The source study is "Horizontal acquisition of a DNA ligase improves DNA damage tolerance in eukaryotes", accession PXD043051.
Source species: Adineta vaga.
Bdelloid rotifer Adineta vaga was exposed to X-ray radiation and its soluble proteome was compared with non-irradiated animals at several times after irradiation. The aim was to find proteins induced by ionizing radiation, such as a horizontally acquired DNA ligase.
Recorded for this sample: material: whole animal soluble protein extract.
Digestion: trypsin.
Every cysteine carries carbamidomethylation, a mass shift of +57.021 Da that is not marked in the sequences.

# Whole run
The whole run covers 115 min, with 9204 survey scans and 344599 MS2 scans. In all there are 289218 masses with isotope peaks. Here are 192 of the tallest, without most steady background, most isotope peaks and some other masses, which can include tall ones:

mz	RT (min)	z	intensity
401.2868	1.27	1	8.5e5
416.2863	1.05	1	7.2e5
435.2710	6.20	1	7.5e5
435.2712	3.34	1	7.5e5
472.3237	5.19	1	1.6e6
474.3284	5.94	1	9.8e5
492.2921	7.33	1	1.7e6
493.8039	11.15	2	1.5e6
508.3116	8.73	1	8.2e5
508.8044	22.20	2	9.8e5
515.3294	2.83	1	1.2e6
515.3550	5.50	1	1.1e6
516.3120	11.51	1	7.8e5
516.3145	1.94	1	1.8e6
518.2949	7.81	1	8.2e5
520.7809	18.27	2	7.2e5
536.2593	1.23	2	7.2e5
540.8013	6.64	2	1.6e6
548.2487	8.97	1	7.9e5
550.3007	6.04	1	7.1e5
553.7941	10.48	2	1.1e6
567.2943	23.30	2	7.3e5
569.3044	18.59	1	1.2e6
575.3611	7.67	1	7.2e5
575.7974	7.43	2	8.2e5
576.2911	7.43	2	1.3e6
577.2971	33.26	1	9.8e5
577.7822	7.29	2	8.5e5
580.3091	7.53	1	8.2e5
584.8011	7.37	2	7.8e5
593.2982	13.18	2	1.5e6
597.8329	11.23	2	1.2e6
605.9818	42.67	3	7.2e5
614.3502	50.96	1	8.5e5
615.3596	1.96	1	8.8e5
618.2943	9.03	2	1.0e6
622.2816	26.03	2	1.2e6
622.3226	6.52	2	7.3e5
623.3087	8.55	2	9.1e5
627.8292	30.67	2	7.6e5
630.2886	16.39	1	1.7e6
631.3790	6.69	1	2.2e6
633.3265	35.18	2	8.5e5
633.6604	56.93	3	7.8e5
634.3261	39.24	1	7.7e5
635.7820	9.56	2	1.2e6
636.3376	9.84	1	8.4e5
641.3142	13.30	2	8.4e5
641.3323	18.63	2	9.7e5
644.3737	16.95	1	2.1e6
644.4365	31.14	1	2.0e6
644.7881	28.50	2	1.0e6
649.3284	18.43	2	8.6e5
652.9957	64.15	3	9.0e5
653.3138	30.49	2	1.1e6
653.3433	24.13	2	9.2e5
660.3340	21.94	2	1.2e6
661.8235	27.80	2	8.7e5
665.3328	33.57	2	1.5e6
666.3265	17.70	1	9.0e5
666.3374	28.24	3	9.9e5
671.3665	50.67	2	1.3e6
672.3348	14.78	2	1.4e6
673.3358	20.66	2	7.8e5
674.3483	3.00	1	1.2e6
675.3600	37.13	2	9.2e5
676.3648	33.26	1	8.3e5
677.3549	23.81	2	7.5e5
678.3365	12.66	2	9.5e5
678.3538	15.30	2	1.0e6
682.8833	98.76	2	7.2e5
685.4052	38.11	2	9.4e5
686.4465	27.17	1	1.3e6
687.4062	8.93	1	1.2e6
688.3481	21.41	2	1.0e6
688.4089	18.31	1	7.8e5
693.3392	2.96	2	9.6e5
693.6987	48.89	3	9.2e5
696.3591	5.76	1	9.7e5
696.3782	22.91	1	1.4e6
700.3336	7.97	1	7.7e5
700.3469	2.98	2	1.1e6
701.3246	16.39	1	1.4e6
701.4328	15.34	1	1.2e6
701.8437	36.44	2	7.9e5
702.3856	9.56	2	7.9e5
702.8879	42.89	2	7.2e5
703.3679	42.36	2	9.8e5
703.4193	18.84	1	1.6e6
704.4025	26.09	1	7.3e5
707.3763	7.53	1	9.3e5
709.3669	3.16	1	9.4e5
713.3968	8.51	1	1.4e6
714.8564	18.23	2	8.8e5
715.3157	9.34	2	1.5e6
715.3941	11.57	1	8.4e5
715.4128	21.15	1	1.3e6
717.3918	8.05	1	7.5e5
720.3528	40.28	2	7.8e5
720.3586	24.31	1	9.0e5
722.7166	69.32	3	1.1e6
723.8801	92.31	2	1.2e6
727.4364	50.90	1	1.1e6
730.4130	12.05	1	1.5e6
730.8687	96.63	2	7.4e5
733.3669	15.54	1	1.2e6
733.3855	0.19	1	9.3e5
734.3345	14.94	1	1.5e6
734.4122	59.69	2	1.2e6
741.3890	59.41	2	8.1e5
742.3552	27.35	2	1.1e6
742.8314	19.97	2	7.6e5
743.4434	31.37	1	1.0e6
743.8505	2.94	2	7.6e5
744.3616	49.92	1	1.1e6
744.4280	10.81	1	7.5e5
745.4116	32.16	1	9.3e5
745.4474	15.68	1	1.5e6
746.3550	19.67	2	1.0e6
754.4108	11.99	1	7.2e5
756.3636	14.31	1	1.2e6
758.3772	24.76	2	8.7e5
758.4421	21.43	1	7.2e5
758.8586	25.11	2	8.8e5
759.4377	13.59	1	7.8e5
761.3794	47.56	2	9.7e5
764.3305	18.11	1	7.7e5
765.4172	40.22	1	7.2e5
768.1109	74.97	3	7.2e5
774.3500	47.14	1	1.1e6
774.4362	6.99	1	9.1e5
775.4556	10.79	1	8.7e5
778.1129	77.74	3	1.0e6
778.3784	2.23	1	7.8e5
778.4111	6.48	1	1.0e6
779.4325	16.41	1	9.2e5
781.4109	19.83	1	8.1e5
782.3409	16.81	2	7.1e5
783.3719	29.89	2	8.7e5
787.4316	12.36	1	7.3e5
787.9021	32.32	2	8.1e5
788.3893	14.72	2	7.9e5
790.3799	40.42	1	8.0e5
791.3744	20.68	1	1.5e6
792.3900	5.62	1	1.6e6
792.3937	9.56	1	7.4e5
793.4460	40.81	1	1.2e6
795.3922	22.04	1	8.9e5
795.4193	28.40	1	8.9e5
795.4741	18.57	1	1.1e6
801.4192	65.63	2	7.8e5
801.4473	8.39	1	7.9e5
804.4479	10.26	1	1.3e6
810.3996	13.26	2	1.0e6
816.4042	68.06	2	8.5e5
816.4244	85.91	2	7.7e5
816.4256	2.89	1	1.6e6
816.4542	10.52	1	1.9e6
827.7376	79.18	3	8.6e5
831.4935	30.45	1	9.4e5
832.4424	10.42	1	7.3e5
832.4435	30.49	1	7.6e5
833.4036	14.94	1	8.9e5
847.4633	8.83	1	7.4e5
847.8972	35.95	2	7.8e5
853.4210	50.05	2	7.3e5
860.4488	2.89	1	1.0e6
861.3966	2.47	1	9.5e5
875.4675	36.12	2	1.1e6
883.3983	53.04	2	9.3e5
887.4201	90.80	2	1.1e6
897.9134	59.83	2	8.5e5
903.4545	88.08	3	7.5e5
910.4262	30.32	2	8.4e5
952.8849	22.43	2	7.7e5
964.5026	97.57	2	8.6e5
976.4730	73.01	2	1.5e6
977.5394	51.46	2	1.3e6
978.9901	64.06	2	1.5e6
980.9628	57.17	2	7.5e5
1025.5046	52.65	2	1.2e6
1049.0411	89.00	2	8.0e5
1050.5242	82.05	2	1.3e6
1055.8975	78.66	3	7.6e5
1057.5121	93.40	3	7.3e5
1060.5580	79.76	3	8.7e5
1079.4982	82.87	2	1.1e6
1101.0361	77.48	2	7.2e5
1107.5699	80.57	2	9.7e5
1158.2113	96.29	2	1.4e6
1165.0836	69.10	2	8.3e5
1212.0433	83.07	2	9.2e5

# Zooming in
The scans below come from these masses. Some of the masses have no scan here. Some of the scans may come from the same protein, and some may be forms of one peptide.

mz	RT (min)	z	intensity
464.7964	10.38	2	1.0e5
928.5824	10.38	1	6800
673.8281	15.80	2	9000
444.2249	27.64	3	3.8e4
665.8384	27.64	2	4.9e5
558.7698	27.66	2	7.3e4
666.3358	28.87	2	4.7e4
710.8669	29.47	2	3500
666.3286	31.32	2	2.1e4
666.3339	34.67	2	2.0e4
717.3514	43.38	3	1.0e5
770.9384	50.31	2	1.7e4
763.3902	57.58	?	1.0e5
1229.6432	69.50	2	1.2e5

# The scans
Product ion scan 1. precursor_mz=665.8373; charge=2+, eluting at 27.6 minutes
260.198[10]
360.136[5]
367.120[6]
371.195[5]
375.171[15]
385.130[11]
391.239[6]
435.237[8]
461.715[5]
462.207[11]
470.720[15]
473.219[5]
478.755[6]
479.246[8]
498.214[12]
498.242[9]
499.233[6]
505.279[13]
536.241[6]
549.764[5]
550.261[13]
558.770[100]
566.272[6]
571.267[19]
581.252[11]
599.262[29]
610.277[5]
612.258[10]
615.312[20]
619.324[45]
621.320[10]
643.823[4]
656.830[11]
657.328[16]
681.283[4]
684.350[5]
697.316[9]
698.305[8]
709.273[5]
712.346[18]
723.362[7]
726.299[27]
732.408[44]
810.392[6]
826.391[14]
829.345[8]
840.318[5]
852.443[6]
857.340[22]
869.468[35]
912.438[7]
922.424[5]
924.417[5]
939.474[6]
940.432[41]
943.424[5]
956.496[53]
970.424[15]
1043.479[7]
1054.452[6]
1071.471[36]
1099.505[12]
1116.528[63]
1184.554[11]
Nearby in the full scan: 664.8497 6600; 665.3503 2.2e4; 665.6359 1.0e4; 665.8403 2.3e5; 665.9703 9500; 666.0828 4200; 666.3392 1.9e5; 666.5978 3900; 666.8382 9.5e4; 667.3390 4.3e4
Peak assignments: 260.198 (y2); 391.239 (y3); 505.279 (y4); 619.324 (y5); 732.408 (y6); 869.468 (y7); 435.237 (y7²⁺); 956.496 (y8); 478.755 (y8²⁺); 1116.528 (y9); 558.770 (y9²⁺); 615.312 (y10²⁺); 375.171 (b3); 462.207 (b4); 599.262 (b5); 712.346 (b6); 826.391 (b7); 940.432 (b8); 470.720 (b8²⁺); 1071.471 (b9); 536.241 (b9²⁺); 1184.554 (b10); 852.443 (y7-NH3); 939.474 (y8-NH3); 1099.505 (y9-NH3); 549.764 (y9-H2O²⁺); 550.261 (y9-NH3²⁺); 581.252 (b5-H2O); 922.424 (b8-H2O); 461.715 (b8-H2O²⁺); 1054.452 (b9-NH3); 571.267 (a5); 684.350 (a6); 912.438 (a8); 1043.479 (a9); 656.830 (p-H2O²⁺); 657.328 (p-NH3²⁺); 360.136 (int NNM); 367.120 (int CSH-H2O); 385.130 (int CSH); 473.219 (int INNM); 498.214 (int ICSH)
Putative peptide: TICSHINNMIK (0.99)

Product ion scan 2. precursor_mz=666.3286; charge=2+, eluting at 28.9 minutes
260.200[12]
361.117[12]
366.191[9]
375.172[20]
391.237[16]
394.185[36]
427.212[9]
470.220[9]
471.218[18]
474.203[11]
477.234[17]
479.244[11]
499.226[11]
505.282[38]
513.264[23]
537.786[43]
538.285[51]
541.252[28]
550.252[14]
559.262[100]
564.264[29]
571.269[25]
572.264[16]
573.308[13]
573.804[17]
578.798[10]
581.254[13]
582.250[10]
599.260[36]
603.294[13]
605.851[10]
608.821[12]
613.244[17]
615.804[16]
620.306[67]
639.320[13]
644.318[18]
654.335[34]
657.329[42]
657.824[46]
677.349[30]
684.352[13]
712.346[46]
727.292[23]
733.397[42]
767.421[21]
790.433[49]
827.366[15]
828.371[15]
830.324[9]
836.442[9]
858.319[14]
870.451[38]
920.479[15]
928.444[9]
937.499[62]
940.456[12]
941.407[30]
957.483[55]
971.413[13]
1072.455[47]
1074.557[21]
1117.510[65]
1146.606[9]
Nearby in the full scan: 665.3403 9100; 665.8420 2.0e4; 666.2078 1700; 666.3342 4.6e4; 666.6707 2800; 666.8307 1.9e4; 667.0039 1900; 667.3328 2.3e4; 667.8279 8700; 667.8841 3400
Compared with scan 1, this peptide measures about 0.98 Da heavier. Recurring here: that scan's b3, b5, b6, y2, y3 and y4. Shifted by that mass, divided by the ion's charge: that scan's b7 to 827.366, b8 to 941.407, b8²⁺ to 471.218, b9 to 1072.455, y5 to 620.306.
Peak assignments: 260.200 (y2); 391.237 (y3); 505.282 (y4); 620.306 (y5); 733.397 (y6); 870.451 (y7); 957.483 (y8); 479.244 (y8²⁺); 1117.510 (y9); 559.262 (y9²⁺); 615.804 (y10²⁺); 375.172 (b3); 599.260 (b5); 712.346 (b6); 827.366 (b7); 941.407 (b8); 471.218 (b8²⁺); 1072.455 (b9); 427.212 (y7-NH3²⁺); 940.456 (y8-NH3); 550.252 (y9-H2O²⁺); 581.254 (b5-H2O); 571.269 (a5); 684.352 (a6); 657.329 (p-H2O²⁺); 657.824 (p-NH3²⁺); 361.117 (int N(deam)NM); 474.203 (int IN(deam)NM); 828.371 (b7 iso1)
Putative peptide: TICSHIN(deam)NMIK (0.95)

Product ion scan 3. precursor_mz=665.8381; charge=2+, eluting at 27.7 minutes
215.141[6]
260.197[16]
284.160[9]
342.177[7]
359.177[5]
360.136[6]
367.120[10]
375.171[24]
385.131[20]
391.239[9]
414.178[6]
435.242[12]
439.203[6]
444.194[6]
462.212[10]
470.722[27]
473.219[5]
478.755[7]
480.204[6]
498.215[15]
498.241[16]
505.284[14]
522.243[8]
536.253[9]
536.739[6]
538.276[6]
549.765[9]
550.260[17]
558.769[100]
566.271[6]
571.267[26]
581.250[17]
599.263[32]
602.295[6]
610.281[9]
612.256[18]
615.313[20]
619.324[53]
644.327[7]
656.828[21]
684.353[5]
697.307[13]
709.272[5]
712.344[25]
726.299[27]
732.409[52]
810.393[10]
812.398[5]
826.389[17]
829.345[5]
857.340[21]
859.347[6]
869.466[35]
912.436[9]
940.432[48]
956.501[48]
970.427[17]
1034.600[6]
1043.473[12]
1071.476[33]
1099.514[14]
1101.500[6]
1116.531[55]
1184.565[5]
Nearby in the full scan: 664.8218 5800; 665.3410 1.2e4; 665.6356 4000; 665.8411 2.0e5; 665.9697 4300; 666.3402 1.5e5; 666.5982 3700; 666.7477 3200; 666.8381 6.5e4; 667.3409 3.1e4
The same precursor as scan 1 and at about the same time. The peaks in common include scan 1's y6, y7, y7²⁺, y8, y8²⁺, y9, y9²⁺ and y10²⁺.
Peak assignments: 260.197 (y2); 391.239 (y3); 505.284 (y4); 619.324 (y5); 732.409 (y6); 869.466 (y7); 435.242 (y7²⁺); 956.501 (y8); 478.755 (y8²⁺); 1116.531 (y9); 558.769 (y9²⁺); 615.313 (y10²⁺); 215.141 (b2); 375.171 (b3); 599.263 (b5); 712.344 (b6); 826.389 (b7); 940.432 (b8); 470.722 (b8²⁺); 1071.476 (b9); 1184.565 (b10); 602.295 (y5-NH3); 1099.514 (y9-NH3); 549.765 (y9-H2O²⁺); 550.260 (y9-NH3²⁺); 444.194 (b4-H2O); 581.250 (b5-H2O); 462.212 (b8-NH3²⁺); 571.267 (a5); 684.353 (a6); 912.436 (a8); 1043.473 (a9); 656.828 (p-H2O²⁺); 342.177 (int INN); 359.177 (int NMI); 360.136 (int NNM); 367.120 (int CSH-H2O); 385.131 (int CSH); 473.219 (int INNM); 498.215 (int ICSH)
Putative peptide: TICSHINNMIK (0.99)

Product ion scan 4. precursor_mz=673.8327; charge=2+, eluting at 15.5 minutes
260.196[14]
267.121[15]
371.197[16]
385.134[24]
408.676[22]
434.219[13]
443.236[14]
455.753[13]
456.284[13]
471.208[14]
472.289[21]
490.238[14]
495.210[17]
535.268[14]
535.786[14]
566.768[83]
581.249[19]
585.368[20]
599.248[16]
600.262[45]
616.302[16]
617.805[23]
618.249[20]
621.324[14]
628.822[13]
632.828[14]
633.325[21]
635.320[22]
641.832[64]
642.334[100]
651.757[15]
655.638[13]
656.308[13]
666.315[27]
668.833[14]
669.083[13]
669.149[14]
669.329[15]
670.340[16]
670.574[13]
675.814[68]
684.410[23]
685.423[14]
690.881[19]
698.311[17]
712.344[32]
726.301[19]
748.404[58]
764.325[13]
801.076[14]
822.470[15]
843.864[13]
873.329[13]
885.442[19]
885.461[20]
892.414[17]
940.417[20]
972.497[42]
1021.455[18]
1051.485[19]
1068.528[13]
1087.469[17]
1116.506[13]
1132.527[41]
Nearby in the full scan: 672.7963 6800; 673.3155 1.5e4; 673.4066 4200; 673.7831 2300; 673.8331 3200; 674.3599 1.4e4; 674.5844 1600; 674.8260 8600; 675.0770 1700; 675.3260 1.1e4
Compared with scan 3, this peptide measures about 15.99 Da heavier. Shared peaks include that scan's b6 and y2. Shifted by that mass, divided by the ion's charge: that scan's b9 to 1087.469, y5 to 635.320, y6 to 748.404, y7 to 885.461, y7²⁺ to 443.236.
Peak assignments: 260.196 (y2); 635.320 (y5); 748.404 (y6); 885.461 (y7); 443.236 (y7²⁺); 972.497 (y8); 1132.527 (y9); 566.768 (y9²⁺); 712.344 (b6); 1087.469 (b9); 684.410 (y6-CH4SO); 1068.528 (y9-CH4SO); 581.249 (b5-H2O); 641.832 (p-CH4SO²⁺); 642.334 (p-CH4SO²⁺ iso1)
Putative peptide: TICSHINNM(ox)IK (0.99)

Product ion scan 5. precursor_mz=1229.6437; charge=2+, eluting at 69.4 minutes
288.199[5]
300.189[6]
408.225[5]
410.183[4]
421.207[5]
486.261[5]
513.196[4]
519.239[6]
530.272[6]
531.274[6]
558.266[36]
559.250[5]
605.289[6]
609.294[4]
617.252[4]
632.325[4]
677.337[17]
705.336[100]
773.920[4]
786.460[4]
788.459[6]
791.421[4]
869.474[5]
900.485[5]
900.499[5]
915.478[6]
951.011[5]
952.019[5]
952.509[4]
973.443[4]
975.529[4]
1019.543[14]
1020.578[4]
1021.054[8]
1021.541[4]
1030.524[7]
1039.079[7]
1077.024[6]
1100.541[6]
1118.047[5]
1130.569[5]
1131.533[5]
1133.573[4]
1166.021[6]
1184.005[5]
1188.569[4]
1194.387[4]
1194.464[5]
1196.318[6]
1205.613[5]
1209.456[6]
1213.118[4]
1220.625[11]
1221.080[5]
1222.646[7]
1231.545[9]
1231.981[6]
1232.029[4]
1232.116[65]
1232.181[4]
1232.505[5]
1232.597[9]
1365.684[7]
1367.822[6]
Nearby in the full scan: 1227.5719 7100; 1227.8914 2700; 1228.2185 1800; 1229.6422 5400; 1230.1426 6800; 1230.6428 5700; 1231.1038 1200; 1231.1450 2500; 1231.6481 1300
Peak assignments: 288.199 (y2); 786.460 (y7); 900.485 (y8); 951.011 (y17²⁺); 1019.543 (y18²⁺); 421.207 (b4); 558.266 (b5); 705.336 (b6); 915.478 (b8); 1130.569 (b10); 1077.024 (b20-H2O²⁺); 1133.573 (b21-H2O²⁺); 530.272 (a5); 677.337 (a6); 1220.625 (p-H2O²⁺); 300.189 (int TVV); 519.239 (int YAHF)
Putative peptide: SVYAHFPINTVVTENGQAVE(me)IR (0.35)

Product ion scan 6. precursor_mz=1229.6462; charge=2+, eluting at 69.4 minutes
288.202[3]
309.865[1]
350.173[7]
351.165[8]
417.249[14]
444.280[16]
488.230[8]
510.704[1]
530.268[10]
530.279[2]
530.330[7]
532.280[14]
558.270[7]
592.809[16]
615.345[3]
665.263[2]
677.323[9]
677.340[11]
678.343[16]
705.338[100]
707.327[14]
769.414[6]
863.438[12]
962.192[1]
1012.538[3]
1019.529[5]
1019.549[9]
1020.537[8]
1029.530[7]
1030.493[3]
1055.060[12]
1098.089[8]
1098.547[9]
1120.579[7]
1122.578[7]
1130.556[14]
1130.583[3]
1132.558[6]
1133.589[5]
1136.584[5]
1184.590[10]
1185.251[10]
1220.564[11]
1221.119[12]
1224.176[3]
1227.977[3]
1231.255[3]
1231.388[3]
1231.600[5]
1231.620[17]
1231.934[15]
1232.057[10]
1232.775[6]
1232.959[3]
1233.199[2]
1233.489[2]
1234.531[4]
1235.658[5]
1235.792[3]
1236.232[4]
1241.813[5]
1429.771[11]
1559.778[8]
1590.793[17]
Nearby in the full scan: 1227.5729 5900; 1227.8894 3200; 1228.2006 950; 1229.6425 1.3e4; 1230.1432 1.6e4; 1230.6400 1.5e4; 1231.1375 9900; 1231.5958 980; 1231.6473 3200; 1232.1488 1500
Peak assignments: 288.202 (y2); 530.330 (y4); 1130.583 (y10); 1019.549 (y18²⁺); 1055.060 (y19²⁺); 1136.584 (y20²⁺); 350.173 (b3); 558.270 (b5); 705.338 (b6); 1029.530 (b9); 1130.556 (b10); 1429.771 (b13); 769.414 (y7-NH3); 1133.589 (b21-H2O²⁺); 677.340 (a6); 1221.119 (p-NH3²⁺)
Putative peptide: SVYAHFPINTVVTENGQAVE(me)IR (0.50); SVYAHFPINTVVTE(me)NGQAVEIR (0.25)

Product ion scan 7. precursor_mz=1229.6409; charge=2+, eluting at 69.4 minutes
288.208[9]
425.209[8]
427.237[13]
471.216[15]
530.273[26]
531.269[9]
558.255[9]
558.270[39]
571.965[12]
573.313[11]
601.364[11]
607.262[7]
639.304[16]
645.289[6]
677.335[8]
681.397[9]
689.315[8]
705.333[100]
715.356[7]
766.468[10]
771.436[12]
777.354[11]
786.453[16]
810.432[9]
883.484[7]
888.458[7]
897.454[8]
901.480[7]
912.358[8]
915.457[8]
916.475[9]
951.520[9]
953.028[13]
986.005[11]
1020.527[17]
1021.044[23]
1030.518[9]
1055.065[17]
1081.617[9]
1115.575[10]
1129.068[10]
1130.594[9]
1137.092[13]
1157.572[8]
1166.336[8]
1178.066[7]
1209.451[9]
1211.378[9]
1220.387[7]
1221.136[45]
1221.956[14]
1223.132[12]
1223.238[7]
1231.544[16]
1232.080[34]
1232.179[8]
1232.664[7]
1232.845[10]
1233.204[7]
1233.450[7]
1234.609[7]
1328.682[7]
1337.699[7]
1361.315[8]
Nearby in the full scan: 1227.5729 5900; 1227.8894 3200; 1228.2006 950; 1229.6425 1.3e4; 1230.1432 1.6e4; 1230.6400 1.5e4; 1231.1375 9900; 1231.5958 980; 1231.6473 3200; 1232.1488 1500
Peak assignments: 288.208 (y2); 601.364 (y5); 786.453 (y7); 1130.594 (y10); 1055.065 (y19²⁺); 558.270 (b5); 705.333 (b6); 915.457 (b8); 1328.682 (b12); 883.484 (y8-NH3); 897.454 (b8-H2O); 530.273 (a5); 1221.136 (p-NH3²⁺)
Putative peptide: SVYAHFPINTVVTENGQAVE(me)IR (0.35)

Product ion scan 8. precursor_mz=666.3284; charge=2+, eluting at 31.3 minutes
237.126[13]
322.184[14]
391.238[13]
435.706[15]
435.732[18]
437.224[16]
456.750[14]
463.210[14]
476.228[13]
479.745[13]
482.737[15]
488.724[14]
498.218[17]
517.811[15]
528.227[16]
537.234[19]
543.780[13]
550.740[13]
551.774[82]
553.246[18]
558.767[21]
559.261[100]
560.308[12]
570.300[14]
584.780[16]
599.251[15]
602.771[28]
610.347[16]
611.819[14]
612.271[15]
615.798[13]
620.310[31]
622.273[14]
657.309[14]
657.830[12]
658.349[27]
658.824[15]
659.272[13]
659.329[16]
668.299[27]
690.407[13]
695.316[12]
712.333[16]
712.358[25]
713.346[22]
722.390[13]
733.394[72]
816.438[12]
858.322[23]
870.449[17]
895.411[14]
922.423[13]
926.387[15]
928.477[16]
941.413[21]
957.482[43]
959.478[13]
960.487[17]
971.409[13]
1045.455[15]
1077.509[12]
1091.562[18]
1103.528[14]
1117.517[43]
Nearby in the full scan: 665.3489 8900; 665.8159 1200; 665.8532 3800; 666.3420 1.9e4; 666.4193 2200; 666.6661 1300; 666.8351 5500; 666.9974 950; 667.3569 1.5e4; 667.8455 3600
Same precursor as scan 2, but 2 min later. A modification may sit on another residue here, which would move the fragments between the two sites. The peaks in common include scan 2's y3, y5, y6, y7, y8, y9, y9²⁺ and y10²⁺.
Peak assignments: 391.238 (y3); 620.310 (y5); 733.394 (y6); 870.449 (y7); 435.732 (y7²⁺); 957.482 (y8); 1117.517 (y9); 559.261 (y9²⁺); 615.798 (y10²⁺); 599.251 (b5); 712.333 (b6); 941.413 (b8); 550.740 (y9-NH3²⁺); 528.227 (b9-NH3²⁺); 657.309 (p-H2O²⁺)
Putative peptide: TICSHINN(deam)MIK (0.90); TICSHIN(deam)NMIK (0.05)

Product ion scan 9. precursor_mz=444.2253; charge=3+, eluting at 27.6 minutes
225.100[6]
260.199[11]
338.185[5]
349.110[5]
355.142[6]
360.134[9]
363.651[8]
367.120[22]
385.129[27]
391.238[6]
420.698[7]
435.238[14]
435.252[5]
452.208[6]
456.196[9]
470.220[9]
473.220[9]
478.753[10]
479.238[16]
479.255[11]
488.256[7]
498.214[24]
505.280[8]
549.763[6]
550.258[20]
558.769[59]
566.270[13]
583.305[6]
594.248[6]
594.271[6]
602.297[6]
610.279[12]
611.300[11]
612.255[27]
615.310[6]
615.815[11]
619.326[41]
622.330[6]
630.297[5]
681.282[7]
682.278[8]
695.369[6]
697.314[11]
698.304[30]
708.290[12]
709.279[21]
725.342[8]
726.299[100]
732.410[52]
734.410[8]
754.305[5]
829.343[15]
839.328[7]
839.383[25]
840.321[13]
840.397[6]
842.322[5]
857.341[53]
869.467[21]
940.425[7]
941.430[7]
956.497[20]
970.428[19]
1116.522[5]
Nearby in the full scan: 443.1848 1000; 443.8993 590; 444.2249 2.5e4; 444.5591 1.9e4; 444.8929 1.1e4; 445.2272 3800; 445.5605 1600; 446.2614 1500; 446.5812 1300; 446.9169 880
Same neutral mass as scan 1, at another charge and at about the same time. The peaks in common include that scan's y6, y7, y7²⁺, y8, y8²⁺, y9, y9²⁺ and y10²⁺.
Peak assignments: 260.199 (y2); 391.238 (y3); 505.280 (y4); 619.326 (y5); 732.410 (y6); 869.467 (y7); 435.238 (y7²⁺); 956.497 (y8); 478.753 (y8²⁺); 1116.522 (y9); 558.769 (y9²⁺); 615.310 (y10²⁺); 940.425 (b8); 488.256 (y4-NH3); 602.297 (y5-NH3); 549.763 (y9-H2O²⁺); 550.258 (y9-NH3²⁺); 338.185 (int SHI); 360.134 (int NNM); 367.120 (int CSH-H2O); 385.129 (int CSH); 473.220 (int INNM); 479.238 (int HINN); 498.214 (int ICSH); 479.255 (y8²⁺ iso1); 941.430 (b8 iso1)
Putative peptide: TICSHINNMIK (0.99)

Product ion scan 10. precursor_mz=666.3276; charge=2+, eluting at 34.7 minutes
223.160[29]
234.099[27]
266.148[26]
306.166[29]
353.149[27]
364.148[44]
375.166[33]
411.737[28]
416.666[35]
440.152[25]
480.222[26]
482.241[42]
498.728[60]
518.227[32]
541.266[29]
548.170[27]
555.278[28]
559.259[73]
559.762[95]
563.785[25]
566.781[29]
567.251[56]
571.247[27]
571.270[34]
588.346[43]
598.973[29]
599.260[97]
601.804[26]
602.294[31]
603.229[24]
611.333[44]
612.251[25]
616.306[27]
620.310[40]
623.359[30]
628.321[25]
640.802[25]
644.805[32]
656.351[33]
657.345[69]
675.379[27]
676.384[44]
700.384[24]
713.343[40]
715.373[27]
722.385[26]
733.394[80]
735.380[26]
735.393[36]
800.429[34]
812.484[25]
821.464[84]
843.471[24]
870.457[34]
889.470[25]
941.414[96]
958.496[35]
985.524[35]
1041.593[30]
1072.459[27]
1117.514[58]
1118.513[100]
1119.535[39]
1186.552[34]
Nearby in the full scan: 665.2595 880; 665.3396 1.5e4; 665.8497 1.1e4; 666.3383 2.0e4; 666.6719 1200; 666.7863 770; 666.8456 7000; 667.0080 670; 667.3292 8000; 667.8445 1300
Same precursor as scan 8, but 3 min later. The peaks in common include scan 8's b5, b8, y5, y6, y7, y9 and y9²⁺.
Peak assignments: 620.310 (y5); 733.394 (y6); 870.457 (y7); 1117.514 (y9); 559.259 (y9²⁺); 375.166 (b3); 599.260 (b5); 941.414 (b8); 1072.459 (b9); 571.270 (a5); 480.222 (int HINN(deam)); 559.762 (y9²⁺ iso1)
Putative peptide: TICSHINN(deam)MIK (0.80); TICSHIN(deam)NMIK (0.15)

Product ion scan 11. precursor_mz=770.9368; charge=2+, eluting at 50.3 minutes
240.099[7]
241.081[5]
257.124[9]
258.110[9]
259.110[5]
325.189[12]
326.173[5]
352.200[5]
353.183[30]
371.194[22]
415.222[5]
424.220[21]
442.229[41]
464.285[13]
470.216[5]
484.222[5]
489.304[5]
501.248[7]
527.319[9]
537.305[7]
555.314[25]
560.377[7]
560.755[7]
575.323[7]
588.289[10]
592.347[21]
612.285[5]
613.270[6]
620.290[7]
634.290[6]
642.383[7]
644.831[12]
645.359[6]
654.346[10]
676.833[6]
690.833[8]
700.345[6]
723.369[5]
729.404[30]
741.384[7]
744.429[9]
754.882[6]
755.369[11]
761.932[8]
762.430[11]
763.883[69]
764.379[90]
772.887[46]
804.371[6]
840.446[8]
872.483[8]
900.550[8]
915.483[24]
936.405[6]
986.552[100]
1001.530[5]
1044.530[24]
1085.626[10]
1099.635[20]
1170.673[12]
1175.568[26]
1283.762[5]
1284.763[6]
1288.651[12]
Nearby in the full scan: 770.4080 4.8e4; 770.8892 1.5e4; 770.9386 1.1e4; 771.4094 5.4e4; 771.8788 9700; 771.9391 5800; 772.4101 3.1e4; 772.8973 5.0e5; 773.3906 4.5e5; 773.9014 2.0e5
Peak assignments: 560.377 (y5); 986.552 (y9); 1099.635 (y10); 1170.673 (y11); 1283.762 (y12); 642.383 (y12²⁺); 258.110 (b2); 371.194 (b3); 442.229 (b4); 555.314 (b5); 240.099 (b2-H2O); 241.081 (b2-NH3); 353.183 (b3-H2O); 424.220 (b4-H2O); 537.305 (b5-H2O); 527.319 (a5); 761.932 (p-H2O²⁺); 326.173 (int IPD); 654.346 (int PDDVKV); 762.430 (p-H2O²⁺ iso1); 1284.763 (y12 iso1)
Putative peptide: EQLAIPDDVKVSVK (0.90)

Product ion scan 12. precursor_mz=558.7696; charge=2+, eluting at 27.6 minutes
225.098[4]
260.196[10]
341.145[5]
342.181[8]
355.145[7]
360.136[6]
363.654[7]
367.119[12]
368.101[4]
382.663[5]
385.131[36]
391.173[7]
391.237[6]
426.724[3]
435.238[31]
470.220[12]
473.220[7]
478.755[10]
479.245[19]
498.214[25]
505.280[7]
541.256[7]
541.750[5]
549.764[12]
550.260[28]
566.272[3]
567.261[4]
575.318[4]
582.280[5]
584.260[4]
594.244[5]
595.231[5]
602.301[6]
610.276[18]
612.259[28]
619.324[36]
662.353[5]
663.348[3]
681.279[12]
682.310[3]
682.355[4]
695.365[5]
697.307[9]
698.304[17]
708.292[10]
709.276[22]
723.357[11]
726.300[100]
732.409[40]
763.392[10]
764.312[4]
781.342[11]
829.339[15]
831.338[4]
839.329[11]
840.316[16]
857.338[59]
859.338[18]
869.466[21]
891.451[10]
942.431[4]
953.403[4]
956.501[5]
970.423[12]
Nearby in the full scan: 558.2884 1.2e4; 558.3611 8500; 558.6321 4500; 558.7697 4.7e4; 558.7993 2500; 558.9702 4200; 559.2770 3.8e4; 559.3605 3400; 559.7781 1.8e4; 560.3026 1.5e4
Against scan 9, this peptide measures about 214.13 Da lighter. The two peak together, so the shorter may have broken off the longer in the ion source. The peaks in common include scan 9's y3, y4, y5, y6, y7, y7²⁺, y8 and y8²⁺. Shifted by that mass: that scan's b8 to 726.300 (b6 here).
Peak assignments: 260.196 (y2); 391.237 (y3); 505.280 (y4); 619.324 (y5); 732.409 (y6); 869.466 (y7); 435.238 (y7²⁺); 956.501 (y8); 478.755 (y8²⁺); 385.131 (b3); 498.214 (b4); 612.259 (b5); 726.300 (b6); 363.654 (b6²⁺); 857.338 (b7); 970.423 (b8); 602.301 (y5-NH3); 426.724 (y7-NH3²⁺); 367.119 (b3-H2O); 594.244 (b5-H2O); 595.231 (b5-NH3); 708.292 (b6-H2O); 709.276 (b6-NH3); 355.145 (b6-NH3²⁺); 839.329 (b7-H2O); 840.316 (b7-NH3); 953.403 (b8-NH3); 470.220 (a4); 584.260 (a5); 698.304 (a6); 942.431 (a8); 549.764 (p-H2O²⁺); 550.260 (p-NH3²⁺); 225.098 (int SH); 360.136 (int NNM); 473.220 (int INNM)
Putative peptide: CSHINNMIK (0.99)

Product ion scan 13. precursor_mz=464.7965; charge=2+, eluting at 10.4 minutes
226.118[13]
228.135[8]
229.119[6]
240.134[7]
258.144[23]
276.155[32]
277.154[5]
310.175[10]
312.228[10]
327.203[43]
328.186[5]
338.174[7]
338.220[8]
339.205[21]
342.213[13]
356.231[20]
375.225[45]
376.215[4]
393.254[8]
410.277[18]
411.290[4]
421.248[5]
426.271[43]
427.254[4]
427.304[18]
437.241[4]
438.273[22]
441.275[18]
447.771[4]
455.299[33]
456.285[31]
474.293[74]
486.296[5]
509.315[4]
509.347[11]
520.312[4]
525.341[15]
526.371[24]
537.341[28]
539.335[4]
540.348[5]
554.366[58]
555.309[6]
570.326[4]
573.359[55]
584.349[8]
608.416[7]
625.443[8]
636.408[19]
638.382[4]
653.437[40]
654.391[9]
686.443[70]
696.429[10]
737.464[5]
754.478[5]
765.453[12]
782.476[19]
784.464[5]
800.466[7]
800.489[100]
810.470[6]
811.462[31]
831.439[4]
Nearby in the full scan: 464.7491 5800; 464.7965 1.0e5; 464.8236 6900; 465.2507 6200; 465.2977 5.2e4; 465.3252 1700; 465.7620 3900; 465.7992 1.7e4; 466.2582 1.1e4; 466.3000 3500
Peak assignments: 276.155 (y2); 375.225 (y3); 474.293 (y4); 573.359 (y5); 686.443 (y6); 800.489 (y7); 356.231 (b3); 455.299 (b4); 554.366 (b5); 653.437 (b6); 782.476 (b7); 258.144 (y2-H2O); 226.118 (b2-NH3); 338.220 (b3-H2O); 339.205 (b3-NH3); 438.273 (b4-NH3); 537.341 (b5-NH3); 636.408 (b6-NH3); 765.453 (b7-NH3); 427.304 (a4); 526.371 (a5); 625.443 (a6); 754.478 (a7); 456.285 (p-NH3²⁺); 228.135 (int NL); 229.119 (int VE); 310.175 (int VVE-H2O); 312.228 (int LVV); 327.203 (int NLV); 328.186 (int VVE); 426.271 (int NLVV); 427.254 (int VVVE)
Putative peptide: KNLVVVEK (0.99)

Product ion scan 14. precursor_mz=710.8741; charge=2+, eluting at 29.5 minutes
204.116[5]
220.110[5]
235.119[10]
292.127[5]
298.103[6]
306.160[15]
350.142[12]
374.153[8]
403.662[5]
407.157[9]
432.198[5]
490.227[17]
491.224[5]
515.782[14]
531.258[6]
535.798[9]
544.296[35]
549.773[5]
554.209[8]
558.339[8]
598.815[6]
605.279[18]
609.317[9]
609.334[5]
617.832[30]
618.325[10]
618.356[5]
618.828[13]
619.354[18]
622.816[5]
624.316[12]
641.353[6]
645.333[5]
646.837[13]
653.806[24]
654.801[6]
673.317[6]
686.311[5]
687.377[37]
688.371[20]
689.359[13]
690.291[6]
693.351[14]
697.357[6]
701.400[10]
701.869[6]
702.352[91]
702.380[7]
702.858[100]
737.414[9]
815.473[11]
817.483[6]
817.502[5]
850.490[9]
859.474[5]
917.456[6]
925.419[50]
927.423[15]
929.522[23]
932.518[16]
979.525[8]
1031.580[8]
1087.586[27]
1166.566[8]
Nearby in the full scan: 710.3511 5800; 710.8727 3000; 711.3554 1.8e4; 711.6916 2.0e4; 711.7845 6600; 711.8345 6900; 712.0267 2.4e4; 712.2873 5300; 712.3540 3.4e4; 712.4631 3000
Peak assignments: 558.339 (y5); 687.377 (y6); 815.473 (y7); 929.522 (y8); 515.782 (y9²⁺); 1087.586 (y10); 544.296 (y10²⁺); 617.832 (y11²⁺); 432.198 (b7²⁺); 609.317 (y11-NH3²⁺); 306.160 (a2); 701.869 (p-H2O²⁺); 702.352 (p-NH3²⁺); 702.858 (p-NH3²⁺ iso1)
Putative peptide: WFGTNKENAVVR (0.99)

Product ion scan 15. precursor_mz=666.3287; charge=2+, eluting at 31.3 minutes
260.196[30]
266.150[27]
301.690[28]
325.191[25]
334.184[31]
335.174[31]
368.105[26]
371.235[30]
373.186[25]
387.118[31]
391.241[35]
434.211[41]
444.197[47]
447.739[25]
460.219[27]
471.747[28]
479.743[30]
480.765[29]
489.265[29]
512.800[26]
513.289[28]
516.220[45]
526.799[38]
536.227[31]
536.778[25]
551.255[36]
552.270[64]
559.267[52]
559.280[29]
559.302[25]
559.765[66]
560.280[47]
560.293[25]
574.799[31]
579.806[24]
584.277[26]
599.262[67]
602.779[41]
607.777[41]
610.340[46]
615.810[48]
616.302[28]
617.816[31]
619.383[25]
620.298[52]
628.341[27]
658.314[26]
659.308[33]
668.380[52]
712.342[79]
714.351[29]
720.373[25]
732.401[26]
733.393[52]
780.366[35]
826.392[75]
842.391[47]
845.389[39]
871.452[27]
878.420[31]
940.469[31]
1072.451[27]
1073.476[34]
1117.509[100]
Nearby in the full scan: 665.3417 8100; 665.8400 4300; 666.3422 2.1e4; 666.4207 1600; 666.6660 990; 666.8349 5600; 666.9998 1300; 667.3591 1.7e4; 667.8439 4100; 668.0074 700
Same precursor as scan 2, but 2 min later. A modification may sit on another residue here, which would move the fragments between the two sites. The peaks in common include scan 2's b9, y2, y3, y5, y6, y9, y9²⁺ and y10²⁺.
Peak assignments: 260.196 (y2); 391.241 (y3); 620.298 (y5); 733.393 (y6); 1117.509 (y9); 559.267 (y9²⁺); 615.810 (y10²⁺); 599.262 (b5); 712.342 (b6); 826.392 (b7); 1072.451 (b9); 940.469 (y8-NH3); 444.197 (b4-H2O); 584.277 (b10-H2O²⁺); 559.765 (y9²⁺ iso1)
Putative peptide: TICSHINN(deam)MIK (0.85); TICSHIN(deam)NMIK (0.10)

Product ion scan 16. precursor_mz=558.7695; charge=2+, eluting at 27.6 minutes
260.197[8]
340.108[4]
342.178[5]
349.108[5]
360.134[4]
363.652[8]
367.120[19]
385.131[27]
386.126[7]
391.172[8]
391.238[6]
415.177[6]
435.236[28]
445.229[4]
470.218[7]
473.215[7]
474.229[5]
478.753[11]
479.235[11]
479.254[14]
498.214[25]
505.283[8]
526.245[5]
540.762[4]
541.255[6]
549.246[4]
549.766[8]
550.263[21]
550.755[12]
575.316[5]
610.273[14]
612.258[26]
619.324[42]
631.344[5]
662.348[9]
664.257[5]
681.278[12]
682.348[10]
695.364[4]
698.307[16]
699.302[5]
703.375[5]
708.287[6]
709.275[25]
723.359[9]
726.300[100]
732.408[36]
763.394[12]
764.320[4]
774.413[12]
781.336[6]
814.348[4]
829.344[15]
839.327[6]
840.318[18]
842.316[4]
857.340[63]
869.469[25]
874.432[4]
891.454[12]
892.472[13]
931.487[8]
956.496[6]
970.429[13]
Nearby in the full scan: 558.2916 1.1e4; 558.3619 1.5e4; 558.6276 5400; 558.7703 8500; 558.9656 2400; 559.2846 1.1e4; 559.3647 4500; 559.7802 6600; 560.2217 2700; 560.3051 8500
Same precursor as scan 12 and at about the same time. Shared peaks include scan 12's y3, y4, y5, y6, y7, y7²⁺, y8 and y8²⁺.
Peak assignments: 260.197 (y2); 391.238 (y3); 505.283 (y4); 619.324 (y5); 732.408 (y6); 869.469 (y7); 435.236 (y7²⁺); 956.496 (y8); 478.753 (y8²⁺); 385.131 (b3); 498.214 (b4); 612.258 (b5); 726.300 (b6); 363.652 (b6²⁺); 857.340 (b7); 970.429 (b8); 367.120 (b3-H2O); 708.287 (b6-H2O); 709.275 (b6-NH3); 839.327 (b7-H2O); 840.318 (b7-NH3); 470.218 (a4); 698.307 (a6); 829.344 (a7); 549.766 (p-H2O²⁺); 342.178 (int INN); 360.134 (int NNM); 473.215 (int INNM); 479.235 (int HINN)
Putative peptide: CSHINNMIK (0.99)

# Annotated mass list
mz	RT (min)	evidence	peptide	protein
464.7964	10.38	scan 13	KNLVVVEK	a variant or close relative of Large ribosomal subunit protein uL6 (A0A814TMC2)
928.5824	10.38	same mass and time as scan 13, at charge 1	KNLVVVEK	a variant or close relative of Large ribosomal subunit protein uL6 (A0A814TMC2)
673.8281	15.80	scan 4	TICSHINNM(ox)IK	Large ribosomal subunit protein uL6 (A0A814TMC2)
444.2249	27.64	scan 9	TICSHINNMIK	Large ribosomal subunit protein uL6 (A0A814TMC2)
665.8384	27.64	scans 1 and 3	TICSHINNMIK	Large ribosomal subunit protein uL6 (A0A814TMC2)
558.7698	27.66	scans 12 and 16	CSHINNMIK	Large ribosomal subunit protein uL6 (A0A814TMC2)
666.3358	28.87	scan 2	TICSHIN(deam)NMIK	Large ribosomal subunit protein uL6 (A0A814TMC2)
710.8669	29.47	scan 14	WFGTNKENAVVR	Large ribosomal subunit protein uL6 (A0A814TMC2)
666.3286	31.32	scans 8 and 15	TICSHINN(deam)MIK (site uncertain)	Large ribosomal subunit protein uL6 (A0A814TMC2)
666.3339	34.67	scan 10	TICSHINN(deam)MIK (site uncertain)	Large ribosomal subunit protein uL6 (A0A814TMC2)
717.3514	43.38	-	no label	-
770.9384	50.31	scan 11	EQLAIPDDVKVSVK	Large ribosomal subunit protein uL6 (A0A814TMC2)
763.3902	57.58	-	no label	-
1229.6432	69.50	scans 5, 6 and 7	SVYAHFPINTVVTENGQAVE(me)IR (only a guess)	Large ribosomal subunit protein uL6 (A0A814TMC2), if the peptide is right

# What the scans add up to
- Scans 1, 2, 3, 4, 8, 9, 10, 11, 12, 13, 14, 15 and 16: 5 peptides of Large ribosomal subunit protein uL6 (EDS130_LOCUS23636, A0A814TMC2, Adineta ricciae) or of its close relatives. Scans 5, 6 and 7 may belong here too.